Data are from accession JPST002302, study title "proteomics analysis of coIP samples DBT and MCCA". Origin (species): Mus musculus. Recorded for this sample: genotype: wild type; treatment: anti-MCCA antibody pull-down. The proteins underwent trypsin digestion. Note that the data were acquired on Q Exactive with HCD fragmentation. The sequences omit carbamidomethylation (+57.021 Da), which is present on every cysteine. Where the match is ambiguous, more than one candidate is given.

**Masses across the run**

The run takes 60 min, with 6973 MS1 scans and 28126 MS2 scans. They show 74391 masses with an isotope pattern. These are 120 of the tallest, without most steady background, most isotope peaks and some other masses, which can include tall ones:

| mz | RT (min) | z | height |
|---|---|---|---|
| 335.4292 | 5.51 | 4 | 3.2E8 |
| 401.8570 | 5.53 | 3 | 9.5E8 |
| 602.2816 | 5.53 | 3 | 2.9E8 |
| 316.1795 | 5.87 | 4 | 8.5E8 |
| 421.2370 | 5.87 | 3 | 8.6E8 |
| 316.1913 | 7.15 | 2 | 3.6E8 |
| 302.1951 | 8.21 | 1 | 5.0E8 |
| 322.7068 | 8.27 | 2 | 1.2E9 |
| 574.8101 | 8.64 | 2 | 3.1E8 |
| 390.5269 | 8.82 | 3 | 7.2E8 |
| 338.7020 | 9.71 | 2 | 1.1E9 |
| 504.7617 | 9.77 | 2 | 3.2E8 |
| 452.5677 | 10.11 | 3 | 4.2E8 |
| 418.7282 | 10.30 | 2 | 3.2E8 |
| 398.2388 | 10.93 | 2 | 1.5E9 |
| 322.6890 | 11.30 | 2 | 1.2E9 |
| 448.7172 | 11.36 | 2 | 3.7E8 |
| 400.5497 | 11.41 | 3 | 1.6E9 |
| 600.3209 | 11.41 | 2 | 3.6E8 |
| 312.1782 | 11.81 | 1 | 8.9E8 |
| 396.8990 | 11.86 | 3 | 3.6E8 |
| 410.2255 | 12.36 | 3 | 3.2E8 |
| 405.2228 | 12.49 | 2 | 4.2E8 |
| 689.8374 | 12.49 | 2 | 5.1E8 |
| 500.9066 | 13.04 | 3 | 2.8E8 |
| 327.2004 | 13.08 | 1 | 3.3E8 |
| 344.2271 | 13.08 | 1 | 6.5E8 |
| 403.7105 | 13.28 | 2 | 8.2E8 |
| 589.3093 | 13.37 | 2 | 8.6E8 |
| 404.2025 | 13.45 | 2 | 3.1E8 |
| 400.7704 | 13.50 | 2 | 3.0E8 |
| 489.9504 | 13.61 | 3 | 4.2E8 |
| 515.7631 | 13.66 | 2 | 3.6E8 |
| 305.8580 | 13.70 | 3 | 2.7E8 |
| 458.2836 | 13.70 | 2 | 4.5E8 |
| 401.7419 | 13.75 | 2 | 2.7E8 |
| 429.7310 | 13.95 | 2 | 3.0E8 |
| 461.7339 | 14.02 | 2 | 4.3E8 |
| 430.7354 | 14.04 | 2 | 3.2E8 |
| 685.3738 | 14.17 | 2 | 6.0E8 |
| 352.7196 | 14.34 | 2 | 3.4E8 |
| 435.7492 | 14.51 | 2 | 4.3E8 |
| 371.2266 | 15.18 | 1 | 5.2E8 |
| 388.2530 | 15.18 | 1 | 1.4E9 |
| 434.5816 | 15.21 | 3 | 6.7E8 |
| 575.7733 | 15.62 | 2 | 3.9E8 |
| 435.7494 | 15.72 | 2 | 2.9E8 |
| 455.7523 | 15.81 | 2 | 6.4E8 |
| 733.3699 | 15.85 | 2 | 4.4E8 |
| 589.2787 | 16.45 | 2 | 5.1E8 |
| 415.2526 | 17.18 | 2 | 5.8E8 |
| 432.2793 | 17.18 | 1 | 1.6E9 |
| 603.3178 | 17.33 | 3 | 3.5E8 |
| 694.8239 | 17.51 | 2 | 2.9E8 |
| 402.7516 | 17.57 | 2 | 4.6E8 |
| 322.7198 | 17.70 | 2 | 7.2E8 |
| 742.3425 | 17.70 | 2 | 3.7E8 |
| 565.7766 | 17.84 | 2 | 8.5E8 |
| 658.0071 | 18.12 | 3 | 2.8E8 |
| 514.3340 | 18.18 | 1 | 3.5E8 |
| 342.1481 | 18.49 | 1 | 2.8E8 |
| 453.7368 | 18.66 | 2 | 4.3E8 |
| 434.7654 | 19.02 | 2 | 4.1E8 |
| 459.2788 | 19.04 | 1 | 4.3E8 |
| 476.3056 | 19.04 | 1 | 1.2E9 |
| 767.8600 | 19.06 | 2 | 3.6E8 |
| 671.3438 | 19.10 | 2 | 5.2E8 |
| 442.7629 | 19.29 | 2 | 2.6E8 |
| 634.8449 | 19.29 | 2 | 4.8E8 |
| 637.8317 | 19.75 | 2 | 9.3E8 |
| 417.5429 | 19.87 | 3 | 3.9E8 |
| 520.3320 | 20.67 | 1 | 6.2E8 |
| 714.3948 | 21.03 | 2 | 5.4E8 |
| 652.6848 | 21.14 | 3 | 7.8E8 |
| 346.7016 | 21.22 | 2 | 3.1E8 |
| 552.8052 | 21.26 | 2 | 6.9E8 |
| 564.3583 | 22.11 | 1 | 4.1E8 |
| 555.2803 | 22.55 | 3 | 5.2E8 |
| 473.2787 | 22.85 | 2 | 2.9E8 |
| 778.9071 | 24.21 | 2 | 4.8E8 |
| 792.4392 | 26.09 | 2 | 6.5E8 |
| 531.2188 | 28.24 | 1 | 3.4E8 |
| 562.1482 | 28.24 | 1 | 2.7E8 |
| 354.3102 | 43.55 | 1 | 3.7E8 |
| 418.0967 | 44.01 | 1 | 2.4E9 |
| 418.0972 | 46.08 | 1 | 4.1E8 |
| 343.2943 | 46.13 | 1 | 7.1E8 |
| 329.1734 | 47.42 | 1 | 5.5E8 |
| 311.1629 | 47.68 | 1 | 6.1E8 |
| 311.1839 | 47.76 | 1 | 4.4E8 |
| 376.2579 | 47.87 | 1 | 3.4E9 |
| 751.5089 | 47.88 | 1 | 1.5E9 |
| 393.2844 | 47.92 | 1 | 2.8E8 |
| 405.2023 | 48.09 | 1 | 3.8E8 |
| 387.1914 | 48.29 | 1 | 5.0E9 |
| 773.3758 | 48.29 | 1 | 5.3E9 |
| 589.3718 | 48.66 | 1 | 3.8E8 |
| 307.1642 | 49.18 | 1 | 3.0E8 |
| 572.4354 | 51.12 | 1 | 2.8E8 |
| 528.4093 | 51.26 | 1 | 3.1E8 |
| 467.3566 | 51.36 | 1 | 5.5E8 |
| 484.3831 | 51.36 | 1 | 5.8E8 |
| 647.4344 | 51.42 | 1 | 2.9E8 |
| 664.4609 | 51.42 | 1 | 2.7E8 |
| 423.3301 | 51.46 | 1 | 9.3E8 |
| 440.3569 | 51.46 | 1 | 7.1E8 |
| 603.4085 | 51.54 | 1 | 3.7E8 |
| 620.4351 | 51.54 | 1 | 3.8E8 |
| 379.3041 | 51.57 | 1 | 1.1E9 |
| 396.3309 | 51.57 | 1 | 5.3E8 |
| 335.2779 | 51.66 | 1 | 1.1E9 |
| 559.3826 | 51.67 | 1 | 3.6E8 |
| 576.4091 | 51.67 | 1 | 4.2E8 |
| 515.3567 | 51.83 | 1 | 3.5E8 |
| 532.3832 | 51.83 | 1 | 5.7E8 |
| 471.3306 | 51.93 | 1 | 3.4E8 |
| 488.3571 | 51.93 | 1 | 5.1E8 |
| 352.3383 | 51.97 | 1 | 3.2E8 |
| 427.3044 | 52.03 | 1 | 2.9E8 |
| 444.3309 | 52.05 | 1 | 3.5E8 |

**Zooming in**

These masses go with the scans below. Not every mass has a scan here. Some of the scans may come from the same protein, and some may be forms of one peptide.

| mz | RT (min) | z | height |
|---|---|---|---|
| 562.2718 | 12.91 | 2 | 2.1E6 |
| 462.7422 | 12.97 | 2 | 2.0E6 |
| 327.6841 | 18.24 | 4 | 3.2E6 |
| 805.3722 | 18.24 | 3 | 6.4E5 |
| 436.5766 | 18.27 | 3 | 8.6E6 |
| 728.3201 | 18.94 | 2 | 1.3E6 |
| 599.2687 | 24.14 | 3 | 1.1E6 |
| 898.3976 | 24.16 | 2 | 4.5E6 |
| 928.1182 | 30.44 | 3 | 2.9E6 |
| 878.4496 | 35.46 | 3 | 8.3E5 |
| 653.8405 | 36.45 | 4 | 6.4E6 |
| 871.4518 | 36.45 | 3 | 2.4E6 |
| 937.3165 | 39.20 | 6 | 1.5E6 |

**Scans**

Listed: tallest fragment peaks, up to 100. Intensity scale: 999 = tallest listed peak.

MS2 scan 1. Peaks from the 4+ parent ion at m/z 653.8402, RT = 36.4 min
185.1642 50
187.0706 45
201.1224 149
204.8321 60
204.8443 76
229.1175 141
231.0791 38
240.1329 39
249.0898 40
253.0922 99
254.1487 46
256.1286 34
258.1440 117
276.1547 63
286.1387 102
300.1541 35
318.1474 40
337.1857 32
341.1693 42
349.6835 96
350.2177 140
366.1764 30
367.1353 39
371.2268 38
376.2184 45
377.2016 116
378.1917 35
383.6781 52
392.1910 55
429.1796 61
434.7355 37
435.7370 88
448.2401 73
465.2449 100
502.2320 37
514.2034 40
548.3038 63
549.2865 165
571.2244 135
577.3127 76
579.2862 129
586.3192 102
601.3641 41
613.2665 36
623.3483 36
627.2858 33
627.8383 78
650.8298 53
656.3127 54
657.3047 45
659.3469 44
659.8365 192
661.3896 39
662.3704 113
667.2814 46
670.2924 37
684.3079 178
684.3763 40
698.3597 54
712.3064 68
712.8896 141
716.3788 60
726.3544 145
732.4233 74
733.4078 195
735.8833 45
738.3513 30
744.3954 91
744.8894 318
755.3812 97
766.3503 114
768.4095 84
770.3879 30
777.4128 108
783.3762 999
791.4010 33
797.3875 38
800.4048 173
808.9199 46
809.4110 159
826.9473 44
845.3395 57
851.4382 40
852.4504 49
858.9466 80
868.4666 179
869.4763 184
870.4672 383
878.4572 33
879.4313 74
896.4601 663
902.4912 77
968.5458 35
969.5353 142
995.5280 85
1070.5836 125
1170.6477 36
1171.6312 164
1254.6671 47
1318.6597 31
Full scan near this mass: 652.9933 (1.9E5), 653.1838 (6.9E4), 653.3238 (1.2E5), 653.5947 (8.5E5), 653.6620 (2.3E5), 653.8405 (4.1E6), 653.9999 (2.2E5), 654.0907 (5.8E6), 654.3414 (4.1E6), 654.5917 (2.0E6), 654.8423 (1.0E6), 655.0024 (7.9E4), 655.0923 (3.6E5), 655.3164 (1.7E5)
Likeliest peptide: VIHDNFGIVEGLM[+15.9949]TTVHAITATQ[+0.9840]K
P(correct): 99%
From: Glyceraldehyde-3-phosphate dehydrogenase (Gapdh, P16858)
Explained peaks: 276.1547 [y2], 377.2016 [y3], 448.2401 [y4], 549.2865 [y5], 662.3704 [y6], 733.4078 [y7], 870.4672 [y8], 435.7370 [y8++], 969.5353 [y9], 1070.5836 [y10], 1171.6312 [y11], 586.3192 [y11++], 1318.6597 [y12], 659.8365 [y12++], 716.3788 [y13++], 744.8894 [y14++], 809.4110 [y15++], 858.9466 [y16++], 350.2177 [b3], 465.2449 [b4], 579.2862 [b5], 726.3544 [b6], 783.3762 [b7], 392.1910 [b7++], 896.4601 [b8], 995.5280 [b9], 258.1440 [y2-H2O], 852.4504 [y8-H2O], 577.3127 [y11-H2O++], 1254.6671 [y12-CH4SO], 627.8383 [y12-CH4SO++], 650.8298 [y12-H2O++], 684.3763 [y13-CH4SO++], 712.8896 [y14-CH4SO++], 735.8833 [y14-H2O++], 777.4128 [y15-CH4SO++], 800.4048 [y15-H2O++], 826.9473 [y16-CH4SO++], 766.3503 [b7-NH3], 383.6781 [b7-NH3++], 878.4572 [b8-H2O], 879.4313 [b8-NH3], 185.1642 [a2], 698.3597 [a6], 755.3812 [a7], 868.4666 [a8], 187.0706 [internal EG], 201.1224 [internal TV], 229.1175 [internal VE], 231.0791 [internal M[+15.9949]T-H2O], 249.0898 [internal M[+15.9949]T], 253.0922 [internal HD], 286.1387 [internal VEG], 300.1541 [internal EGL], 318.1474 [internal GLM[+15.9949]], 366.1764 [internal IHD], 367.1353 [internal HDN], 514.2034 [internal HDNF], 869.4763 [a8 isotope]

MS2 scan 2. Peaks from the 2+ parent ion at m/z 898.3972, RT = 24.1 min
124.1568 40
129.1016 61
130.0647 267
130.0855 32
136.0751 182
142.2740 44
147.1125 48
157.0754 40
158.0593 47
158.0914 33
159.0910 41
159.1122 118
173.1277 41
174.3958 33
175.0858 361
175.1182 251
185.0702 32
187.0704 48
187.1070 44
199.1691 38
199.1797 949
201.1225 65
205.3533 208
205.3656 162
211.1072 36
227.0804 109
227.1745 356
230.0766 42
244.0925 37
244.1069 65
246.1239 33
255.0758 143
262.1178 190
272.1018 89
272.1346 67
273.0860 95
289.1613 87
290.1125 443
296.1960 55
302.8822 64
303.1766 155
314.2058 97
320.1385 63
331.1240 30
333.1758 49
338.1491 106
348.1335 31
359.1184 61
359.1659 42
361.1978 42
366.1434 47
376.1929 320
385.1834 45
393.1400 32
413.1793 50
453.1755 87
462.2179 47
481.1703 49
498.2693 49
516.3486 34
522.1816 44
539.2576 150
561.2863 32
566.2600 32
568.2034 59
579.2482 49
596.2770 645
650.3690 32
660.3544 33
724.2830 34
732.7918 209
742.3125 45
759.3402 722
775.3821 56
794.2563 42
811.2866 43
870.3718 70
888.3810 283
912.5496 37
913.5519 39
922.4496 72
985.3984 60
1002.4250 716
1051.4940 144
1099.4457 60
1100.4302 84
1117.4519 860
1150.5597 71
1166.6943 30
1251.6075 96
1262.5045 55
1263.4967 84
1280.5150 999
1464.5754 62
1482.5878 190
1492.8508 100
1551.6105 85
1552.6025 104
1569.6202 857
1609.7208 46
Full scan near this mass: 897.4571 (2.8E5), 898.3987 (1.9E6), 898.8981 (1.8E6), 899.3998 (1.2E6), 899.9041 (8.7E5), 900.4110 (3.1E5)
Likeliest peptide: LISW[+15.9949]YDNEYGYSNR
P(correct): 90%
From: Glyceraldehyde-3-phosphate dehydrogenase (Gapdh, P16858)
Explained peaks: 175.1182 [y1], 289.1613 [y2], 376.1929 [y3], 539.2576 [y4], 596.2770 [y5], 759.3402 [y6], 888.3810 [y7], 1002.4250 [y8], 1117.4519 [y9], 1280.5150 [y10], 1482.5878 [y11], 1569.6202 [y12], 227.1745 [b2], 314.2058 [b3], 158.0914 [y1-NH3], 272.1346 [y2-NH3], 359.1659 [y3-NH3], 579.2482 [y5-NH3], 742.3125 [y6-NH3], 870.3718 [y7-H2O], 985.3984 [y8-NH3], 1099.4457 [y9-H2O], 1100.4302 [y9-NH3], 1262.5045 [y10-H2O], 1263.4967 [y10-NH3], 1464.5754 [y11-H2O], 732.7918 [y11-H2O++], 1551.6105 [y12-H2O], 1552.6025 [y12-NH3], 296.1960 [b3-H2O], 498.2693 [b4-H2O], 199.1797 [a2], 173.1277 [internal IS-CO], 201.1225 [internal IS], 230.0766 [internal DN], 244.0925 [internal NE], 262.1178 [internal SW[+15.9949]-CO], 272.1018 [internal SW[+15.9949]-H2O], 290.1125 [internal SW[+15.9949]], 338.1491 [internal W[+15.9949]Y-CO], 359.1184 [internal DNE], 366.1434 [internal W[+15.9949]Y], 393.1400 [internal YDN], 453.1755 [internal SW[+15.9949]Y], 481.1703 [internal W[+15.9949]YD], 522.1816 [internal YDNE], 566.2600 [internal ISW[+15.9949]Y], 568.2034 [internal SW[+15.9949]YD], 136.0751 [immonium Y], 159.0910 [immonium W]

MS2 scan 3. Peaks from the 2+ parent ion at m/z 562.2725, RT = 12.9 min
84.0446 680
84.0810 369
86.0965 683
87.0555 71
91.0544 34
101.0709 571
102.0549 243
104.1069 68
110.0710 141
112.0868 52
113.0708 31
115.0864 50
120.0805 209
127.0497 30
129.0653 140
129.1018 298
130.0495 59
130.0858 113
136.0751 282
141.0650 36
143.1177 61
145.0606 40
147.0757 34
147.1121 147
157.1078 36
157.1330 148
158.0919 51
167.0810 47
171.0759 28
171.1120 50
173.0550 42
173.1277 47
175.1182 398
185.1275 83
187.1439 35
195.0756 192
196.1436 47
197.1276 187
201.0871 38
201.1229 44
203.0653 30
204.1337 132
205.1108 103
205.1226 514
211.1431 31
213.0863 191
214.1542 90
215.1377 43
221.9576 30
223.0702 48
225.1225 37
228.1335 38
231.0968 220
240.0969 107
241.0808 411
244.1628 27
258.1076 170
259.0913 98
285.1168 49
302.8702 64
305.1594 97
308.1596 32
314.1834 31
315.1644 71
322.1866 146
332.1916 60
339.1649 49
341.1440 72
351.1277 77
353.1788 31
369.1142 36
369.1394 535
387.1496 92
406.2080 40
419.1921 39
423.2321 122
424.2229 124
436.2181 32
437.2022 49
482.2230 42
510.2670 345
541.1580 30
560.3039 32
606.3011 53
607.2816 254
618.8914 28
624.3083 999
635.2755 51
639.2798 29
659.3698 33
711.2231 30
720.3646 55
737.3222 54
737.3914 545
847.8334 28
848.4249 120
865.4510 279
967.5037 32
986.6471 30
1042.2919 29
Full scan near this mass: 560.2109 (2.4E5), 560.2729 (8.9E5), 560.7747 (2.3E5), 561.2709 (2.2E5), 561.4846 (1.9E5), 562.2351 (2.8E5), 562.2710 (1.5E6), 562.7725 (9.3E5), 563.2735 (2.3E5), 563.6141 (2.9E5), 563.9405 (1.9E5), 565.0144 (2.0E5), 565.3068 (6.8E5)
Likeliest peptide: EEQINSTFR
P(correct): 99%
From: a variant or close relative of Ig gamma-1 chain C region, membrane-bound form (Ighg1, P01869)
Explained peaks: 175.1182 [y1], 322.1866 [y2], 423.2321 [y3], 510.2670 [y4], 624.3083 [y5], 737.3914 [y6], 865.4510 [y7], 259.0913 [b2], 387.1496 [b3], 157.1078 [y1-H2O], 158.0919 [y1-NH3], 305.1594 [y2-NH3], 406.2080 [y3-NH3], 606.3011 [y5-H2O], 607.2816 [y5-NH3], 720.3646 [y6-NH3], 848.4249 [y7-NH3], 424.2229 [y7-H2O++], 241.0808 [b2-H2O], 369.1394 [b3-H2O], 482.2230 [b4-H2O], 102.0549 [a1], 231.0968 [a2], 228.1335 [internal IN], 240.0969 [internal EQ-H2O], 258.1076 [internal EQ], 315.1644 [internal INS], 84.0446 [immonium E-H2O], 86.0965 [immonium L/I], 87.0555 [immonium N], 101.0709 [immonium Q], 112.0868 [immonium R-NH3], 120.0805 [immonium F]

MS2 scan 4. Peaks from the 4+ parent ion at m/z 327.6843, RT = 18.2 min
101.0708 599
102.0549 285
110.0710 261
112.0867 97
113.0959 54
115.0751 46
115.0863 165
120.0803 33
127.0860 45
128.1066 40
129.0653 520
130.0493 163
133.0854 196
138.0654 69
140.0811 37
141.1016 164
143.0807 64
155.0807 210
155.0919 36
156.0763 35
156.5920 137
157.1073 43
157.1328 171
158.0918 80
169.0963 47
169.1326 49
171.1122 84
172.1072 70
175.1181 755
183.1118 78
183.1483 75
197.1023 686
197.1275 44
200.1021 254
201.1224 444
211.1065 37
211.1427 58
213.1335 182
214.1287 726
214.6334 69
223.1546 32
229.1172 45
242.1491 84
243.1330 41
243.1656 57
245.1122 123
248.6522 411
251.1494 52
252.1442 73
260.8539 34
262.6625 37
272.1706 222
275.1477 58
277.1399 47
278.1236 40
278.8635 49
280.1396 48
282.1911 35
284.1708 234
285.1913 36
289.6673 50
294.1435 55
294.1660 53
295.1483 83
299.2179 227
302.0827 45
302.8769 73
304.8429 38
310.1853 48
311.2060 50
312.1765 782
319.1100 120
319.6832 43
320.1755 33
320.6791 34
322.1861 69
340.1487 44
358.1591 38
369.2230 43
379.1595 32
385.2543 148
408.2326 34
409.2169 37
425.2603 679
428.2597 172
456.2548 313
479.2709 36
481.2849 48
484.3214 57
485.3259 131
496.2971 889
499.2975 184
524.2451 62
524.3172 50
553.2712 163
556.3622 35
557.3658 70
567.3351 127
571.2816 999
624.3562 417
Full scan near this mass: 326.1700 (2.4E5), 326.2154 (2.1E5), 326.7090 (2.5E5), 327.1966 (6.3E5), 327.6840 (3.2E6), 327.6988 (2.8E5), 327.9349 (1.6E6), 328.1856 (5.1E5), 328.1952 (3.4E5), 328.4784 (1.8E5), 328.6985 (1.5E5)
Likeliest peptide: GRLEDLGAALHR
P(correct): 99%
From: Inactive ADP-ribosyltransferase ARH2 (Adprhl1, Q8BGK2)
Explained peaks: 175.1181 [y1], 312.1765 [y2], 156.5920 [y2++], 425.2603 [y3], 213.1335 [y3++], 496.2971 [y4], 248.6522 [y4++], 567.3351 [y5], 284.1708 [y5++], 624.3562 [y6], 369.2230 [y7++], 214.1287 [b2], 456.2548 [b4], 571.2816 [b5], 157.1073 [y1-H2O], 158.0918 [y1-NH3], 294.1660 [y2-H2O], 295.1483 [y2-NH3], 408.2326 [y3-NH3], 479.2709 [y4-NH3], 197.1023 [b2-NH3], 310.1853 [b3-NH3], 553.2712 [b5-H2O], 277.1399 [b5-H2O++], 299.2179 [a3], 428.2597 [a4], 101.0708 [internal GA-CO], 115.0863 [internal AA-CO], 129.0653 [internal GA], 143.0807 [internal AA], 171.1122 [internal LG], 200.1021 [internal GAA], 201.1224 [internal DL-CO], 223.1546 [internal LH-CO], 229.1172 [internal DL], 242.1491 [internal LGA], 243.1330 [internal LE], 251.1494 [internal LH], 322.1861 [internal ALH], 340.1487 [internal LED-H2O], 358.1591 [internal LED], 102.0549 [immonium E], 110.0710 [immonium H], 112.0867 [immonium R-NH3]

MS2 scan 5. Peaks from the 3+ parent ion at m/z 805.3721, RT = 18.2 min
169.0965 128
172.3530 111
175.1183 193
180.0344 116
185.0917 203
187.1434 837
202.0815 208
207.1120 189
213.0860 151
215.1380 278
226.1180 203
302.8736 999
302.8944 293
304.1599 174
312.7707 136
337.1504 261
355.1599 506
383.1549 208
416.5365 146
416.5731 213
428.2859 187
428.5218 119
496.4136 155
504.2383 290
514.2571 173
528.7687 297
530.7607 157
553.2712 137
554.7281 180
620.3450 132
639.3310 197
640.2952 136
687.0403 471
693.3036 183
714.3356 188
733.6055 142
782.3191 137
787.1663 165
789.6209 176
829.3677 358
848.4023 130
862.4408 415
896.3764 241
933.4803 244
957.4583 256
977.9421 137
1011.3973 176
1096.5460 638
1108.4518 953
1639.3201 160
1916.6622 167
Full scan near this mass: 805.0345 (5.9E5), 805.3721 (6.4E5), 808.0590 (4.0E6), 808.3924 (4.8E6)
Likeliest peptide: IREDAEDKVTFPDNYDAEER with an M+2 precursor
P(correct): 99%
From: Inactive ADP-ribosyltransferase ARH2 (Adprhl1, Q8BGK2)
Explained peaks: 175.1183 [y1], 304.1599 [y2], 504.2383 [y4], 782.3191 [y6], 896.3764 [y7], 1011.3973 [y8], 1108.4518 [y9], 554.7281 [y9++], 514.2571 [b4], 714.3356 [b6], 829.3677 [b7], 957.4583 [b8], 528.7687 [b9++], 383.1549 [y6-NH3++]

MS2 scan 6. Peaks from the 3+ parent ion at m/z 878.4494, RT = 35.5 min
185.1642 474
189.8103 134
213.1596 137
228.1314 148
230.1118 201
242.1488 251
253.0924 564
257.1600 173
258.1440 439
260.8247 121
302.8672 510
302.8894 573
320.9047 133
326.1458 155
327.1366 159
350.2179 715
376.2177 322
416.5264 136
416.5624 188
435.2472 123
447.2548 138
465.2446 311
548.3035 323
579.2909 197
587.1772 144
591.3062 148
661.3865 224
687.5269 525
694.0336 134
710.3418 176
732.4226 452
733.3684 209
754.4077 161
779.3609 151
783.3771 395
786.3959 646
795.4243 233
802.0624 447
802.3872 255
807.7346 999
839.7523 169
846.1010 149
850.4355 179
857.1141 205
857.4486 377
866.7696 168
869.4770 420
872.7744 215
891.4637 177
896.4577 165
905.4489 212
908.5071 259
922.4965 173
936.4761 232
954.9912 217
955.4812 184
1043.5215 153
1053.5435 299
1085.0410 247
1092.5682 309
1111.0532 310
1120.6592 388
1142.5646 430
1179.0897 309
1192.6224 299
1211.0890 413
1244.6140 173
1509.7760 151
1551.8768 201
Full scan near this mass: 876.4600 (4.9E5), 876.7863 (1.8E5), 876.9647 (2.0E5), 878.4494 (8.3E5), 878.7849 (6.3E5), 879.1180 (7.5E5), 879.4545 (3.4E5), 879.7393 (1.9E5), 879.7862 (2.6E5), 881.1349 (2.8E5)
Likeliest peptide: none found

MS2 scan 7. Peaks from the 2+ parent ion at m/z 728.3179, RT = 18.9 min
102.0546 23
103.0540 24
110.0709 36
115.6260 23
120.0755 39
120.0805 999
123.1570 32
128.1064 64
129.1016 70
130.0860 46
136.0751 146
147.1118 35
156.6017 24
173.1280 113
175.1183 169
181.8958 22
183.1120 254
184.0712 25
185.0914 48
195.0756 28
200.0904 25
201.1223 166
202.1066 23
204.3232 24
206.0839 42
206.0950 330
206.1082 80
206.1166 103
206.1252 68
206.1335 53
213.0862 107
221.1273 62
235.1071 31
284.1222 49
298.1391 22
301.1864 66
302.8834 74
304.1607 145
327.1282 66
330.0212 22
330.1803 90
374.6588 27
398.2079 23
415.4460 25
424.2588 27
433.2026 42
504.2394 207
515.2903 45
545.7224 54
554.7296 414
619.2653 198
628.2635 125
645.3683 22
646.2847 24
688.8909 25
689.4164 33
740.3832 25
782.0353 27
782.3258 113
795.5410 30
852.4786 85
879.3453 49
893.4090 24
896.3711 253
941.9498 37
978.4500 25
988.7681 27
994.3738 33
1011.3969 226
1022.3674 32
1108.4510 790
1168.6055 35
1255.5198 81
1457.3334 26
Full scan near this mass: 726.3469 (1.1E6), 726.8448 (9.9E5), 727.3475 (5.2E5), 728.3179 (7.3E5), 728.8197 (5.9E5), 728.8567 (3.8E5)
Likeliest peptide: VTFPDNYDAEER
P(correct): 90%
From: Inactive ADP-ribosyltransferase ARH2 (Adprhl1, Q8BGK2)
Explained peaks: 175.1183 [y1], 304.1607 [y2], 433.2026 [y3], 504.2394 [y4], 619.2653 [y5], 782.3258 [y6], 896.3711 [y7], 1011.3969 [y8], 1108.4510 [y9], 554.7296 [y9++], 1255.5198 [y10], 628.2635 [y10++], 201.1223 [b2], 879.3453 [y7-NH3], 994.3738 [y8-NH3], 545.7224 [y9-H2O++], 183.1120 [b2-H2O], 330.1803 [b3-H2O], 173.1280 [a2], 185.0914 [internal PD-CO], 213.0862 [internal PD], 327.1282 [internal PDN], 102.0546 [immonium E], 120.0805 [immonium F], 136.0751 [immonium Y]

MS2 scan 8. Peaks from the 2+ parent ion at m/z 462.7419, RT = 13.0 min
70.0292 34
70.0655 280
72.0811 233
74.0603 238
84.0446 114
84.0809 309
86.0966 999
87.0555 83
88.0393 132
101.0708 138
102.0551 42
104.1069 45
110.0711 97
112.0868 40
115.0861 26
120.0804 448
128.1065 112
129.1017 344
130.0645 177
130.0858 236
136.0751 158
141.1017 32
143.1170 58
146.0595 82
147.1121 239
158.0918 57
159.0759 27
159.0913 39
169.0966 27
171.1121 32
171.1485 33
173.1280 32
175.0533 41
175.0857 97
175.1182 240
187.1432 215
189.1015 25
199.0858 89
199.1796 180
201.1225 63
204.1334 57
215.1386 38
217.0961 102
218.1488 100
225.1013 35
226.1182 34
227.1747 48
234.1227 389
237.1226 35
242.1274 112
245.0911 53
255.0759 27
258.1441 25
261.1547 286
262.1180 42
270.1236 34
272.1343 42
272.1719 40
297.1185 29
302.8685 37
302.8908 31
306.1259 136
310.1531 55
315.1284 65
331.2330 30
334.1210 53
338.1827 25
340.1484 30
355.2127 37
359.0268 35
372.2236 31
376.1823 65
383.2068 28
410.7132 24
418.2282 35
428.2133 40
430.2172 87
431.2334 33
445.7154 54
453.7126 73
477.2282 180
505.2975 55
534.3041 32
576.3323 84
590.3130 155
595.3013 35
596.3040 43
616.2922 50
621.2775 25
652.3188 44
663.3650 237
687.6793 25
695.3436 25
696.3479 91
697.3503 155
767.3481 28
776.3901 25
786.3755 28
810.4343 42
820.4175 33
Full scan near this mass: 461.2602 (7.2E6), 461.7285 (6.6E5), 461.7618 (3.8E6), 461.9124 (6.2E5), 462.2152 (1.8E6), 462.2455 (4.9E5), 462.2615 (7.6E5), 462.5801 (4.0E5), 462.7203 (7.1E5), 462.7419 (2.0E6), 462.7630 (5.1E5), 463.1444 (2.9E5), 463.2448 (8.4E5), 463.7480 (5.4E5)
Likeliest peptide: NFSASSIAK
P(correct): 99%
From: Triadin (Trdn, E9Q9K5)
Explained peaks: 147.1121 [y1], 218.1488 [y2], 331.2330 [y3], 505.2975 [y5], 576.3323 [y6], 663.3650 [y7], 810.4343 [y8], 262.1180 [b2], 129.1017 [y1-H2O], 130.0858 [y1-NH3], 201.1225 [y2-NH3], 245.0911 [b2-NH3], 87.0555 [a1], 234.1227 [a2], 84.0809 [immonium K-NH3], 86.0966 [immonium L/I], 120.0804 [immonium F]

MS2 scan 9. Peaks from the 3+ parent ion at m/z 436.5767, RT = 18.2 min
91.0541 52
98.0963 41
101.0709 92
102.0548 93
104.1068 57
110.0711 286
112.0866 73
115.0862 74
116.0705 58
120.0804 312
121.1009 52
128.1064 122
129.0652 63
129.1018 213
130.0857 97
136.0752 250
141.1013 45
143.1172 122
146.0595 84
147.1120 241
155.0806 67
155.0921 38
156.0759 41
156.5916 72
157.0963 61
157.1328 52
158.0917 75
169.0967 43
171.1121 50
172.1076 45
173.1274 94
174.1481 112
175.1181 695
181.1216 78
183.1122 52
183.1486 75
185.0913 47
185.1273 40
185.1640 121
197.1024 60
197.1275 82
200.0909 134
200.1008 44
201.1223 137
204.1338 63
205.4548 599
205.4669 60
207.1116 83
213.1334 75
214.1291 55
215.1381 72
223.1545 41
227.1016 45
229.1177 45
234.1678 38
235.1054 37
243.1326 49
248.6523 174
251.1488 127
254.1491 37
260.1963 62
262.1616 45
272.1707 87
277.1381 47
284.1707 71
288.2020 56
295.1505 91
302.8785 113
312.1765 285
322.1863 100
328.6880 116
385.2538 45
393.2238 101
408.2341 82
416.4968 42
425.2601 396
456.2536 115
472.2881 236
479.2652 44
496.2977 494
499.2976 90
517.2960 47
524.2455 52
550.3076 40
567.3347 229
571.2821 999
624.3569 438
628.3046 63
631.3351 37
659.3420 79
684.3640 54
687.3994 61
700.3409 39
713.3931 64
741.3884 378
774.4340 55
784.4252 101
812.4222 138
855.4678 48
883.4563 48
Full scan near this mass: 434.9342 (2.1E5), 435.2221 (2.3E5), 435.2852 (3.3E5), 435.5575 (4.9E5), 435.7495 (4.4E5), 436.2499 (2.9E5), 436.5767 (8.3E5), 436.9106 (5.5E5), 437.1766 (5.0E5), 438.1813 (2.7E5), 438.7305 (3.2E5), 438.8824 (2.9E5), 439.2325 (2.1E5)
Same neutral mass as scan 4, in a different charge state and at about the same time. Shared peaks include scan 4's y2++, y3, y3++, y4, y4++, y5, y5++ and y6.
Likeliest peptide: GRLEDLGAALHR
P(correct): 99%
From: Inactive ADP-ribosyltransferase ARH2 (Adprhl1, Q8BGK2)
Explained peaks: 175.1181 [y1], 312.1765 [y2], 156.5916 [y2++], 425.2601 [y3], 213.1334 [y3++], 496.2977 [y4], 248.6523 [y4++], 567.3347 [y5], 284.1707 [y5++], 624.3569 [y6], 214.1291 [b2], 456.2536 [b4], 571.2821 [b5], 684.3640 [b6], 741.3884 [b7], 812.4222 [b8], 883.4563 [b9], 158.0917 [y1-NH3], 295.1505 [y2-NH3], 408.2341 [y3-NH3], 479.2652 [y4-NH3], 550.3076 [y5-NH3], 197.1024 [b2-NH3], 277.1381 [b5-H2O++], 713.3931 [a7], 784.4252 [a8], 855.4678 [a9], 101.0709 [internal GA-CO], 129.0652 [internal GA], 143.1172 [internal LG-CO], 157.1328 [internal AL-CO], 171.1121 [internal LG], 185.1273 [internal AL], 200.1008 [internal GAA], 201.1223 [internal DL-CO], 215.1381 [internal LE-CO], 223.1545 [internal LH-CO], 229.1177 [internal DL], 243.1326 [internal LE], 251.1488 [internal LH], 322.1863 [internal ALH], 393.2238 [internal AALH], 102.0548 [immonium E], 110.0711 [immonium H], 112.0866 [immonium R-NH3]

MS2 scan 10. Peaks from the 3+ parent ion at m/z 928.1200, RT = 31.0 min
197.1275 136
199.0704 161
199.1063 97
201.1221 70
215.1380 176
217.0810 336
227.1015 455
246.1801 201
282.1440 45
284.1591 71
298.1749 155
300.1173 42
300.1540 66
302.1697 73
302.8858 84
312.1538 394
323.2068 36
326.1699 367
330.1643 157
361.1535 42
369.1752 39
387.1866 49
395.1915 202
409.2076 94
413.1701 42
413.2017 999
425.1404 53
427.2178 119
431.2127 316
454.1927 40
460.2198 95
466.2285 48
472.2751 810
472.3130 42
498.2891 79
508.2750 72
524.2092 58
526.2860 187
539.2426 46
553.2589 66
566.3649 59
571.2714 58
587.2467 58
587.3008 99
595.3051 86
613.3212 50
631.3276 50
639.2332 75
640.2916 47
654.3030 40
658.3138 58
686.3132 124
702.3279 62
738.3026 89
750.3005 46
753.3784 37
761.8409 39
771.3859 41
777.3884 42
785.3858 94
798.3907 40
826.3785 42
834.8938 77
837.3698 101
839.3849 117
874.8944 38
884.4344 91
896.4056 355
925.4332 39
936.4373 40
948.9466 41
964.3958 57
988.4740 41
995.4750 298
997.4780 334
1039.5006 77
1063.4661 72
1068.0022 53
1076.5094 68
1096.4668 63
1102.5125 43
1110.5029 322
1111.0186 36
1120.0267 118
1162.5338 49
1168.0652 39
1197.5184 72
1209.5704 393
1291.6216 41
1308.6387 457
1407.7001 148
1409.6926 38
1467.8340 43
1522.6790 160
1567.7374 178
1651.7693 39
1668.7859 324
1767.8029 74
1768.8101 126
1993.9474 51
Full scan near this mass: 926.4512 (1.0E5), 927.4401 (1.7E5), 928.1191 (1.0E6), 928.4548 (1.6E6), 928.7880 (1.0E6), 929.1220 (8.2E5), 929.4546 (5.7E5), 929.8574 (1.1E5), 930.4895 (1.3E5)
Likeliest peptide: unidentified

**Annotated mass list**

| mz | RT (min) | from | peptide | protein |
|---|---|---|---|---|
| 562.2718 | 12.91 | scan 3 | EEQINSTFR | a variant or close relative of Ighg1 |
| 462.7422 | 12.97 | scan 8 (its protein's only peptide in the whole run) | NFSASSIAK | Trdn (rests on one peptide) |
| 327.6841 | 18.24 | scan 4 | GRLEDLGAALHR | Adprhl1 |
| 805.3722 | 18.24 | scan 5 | IREDAEDKVTFPDNYDAEER with an M+2 precursor | Adprhl1 |
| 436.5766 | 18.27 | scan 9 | GRLEDLGAALHR | Adprhl1 |
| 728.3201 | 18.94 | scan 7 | VTFPDNYDAEER | Adprhl1 |
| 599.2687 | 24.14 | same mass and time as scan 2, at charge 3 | LISW[+15.9949]YDNEYGYSNR | Gapdh |
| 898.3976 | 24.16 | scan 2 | LISW[+15.9949]YDNEYGYSNR | Gapdh |
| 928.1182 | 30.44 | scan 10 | unassigned | - |
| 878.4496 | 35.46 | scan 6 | unassigned | - |
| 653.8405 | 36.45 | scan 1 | VIHDNFGIVEGLM[+15.9949]TTVHAITATQ[+0.9840]K | Gapdh |
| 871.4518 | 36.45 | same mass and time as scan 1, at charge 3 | VIHDNFGIVEGLM[+15.9949]TTVHAITATQ[+0.9840]K | Gapdh |
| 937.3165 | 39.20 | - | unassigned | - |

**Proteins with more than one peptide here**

- Scans 1 and 2: 2 peptides of Glyceraldehyde-3-phosphate dehydrogenase (Gapdh, P16858). These scans cover residues 161-184 and 308-321 of its 333 residues.
- Scans 4, 5, 7 and 9: 3 peptides of Inactive ADP-ribosyltransferase ARH2 (Adprhl1, Q8BGK2). These scans cover residues 236-255 and 336-347 of its 353 residues.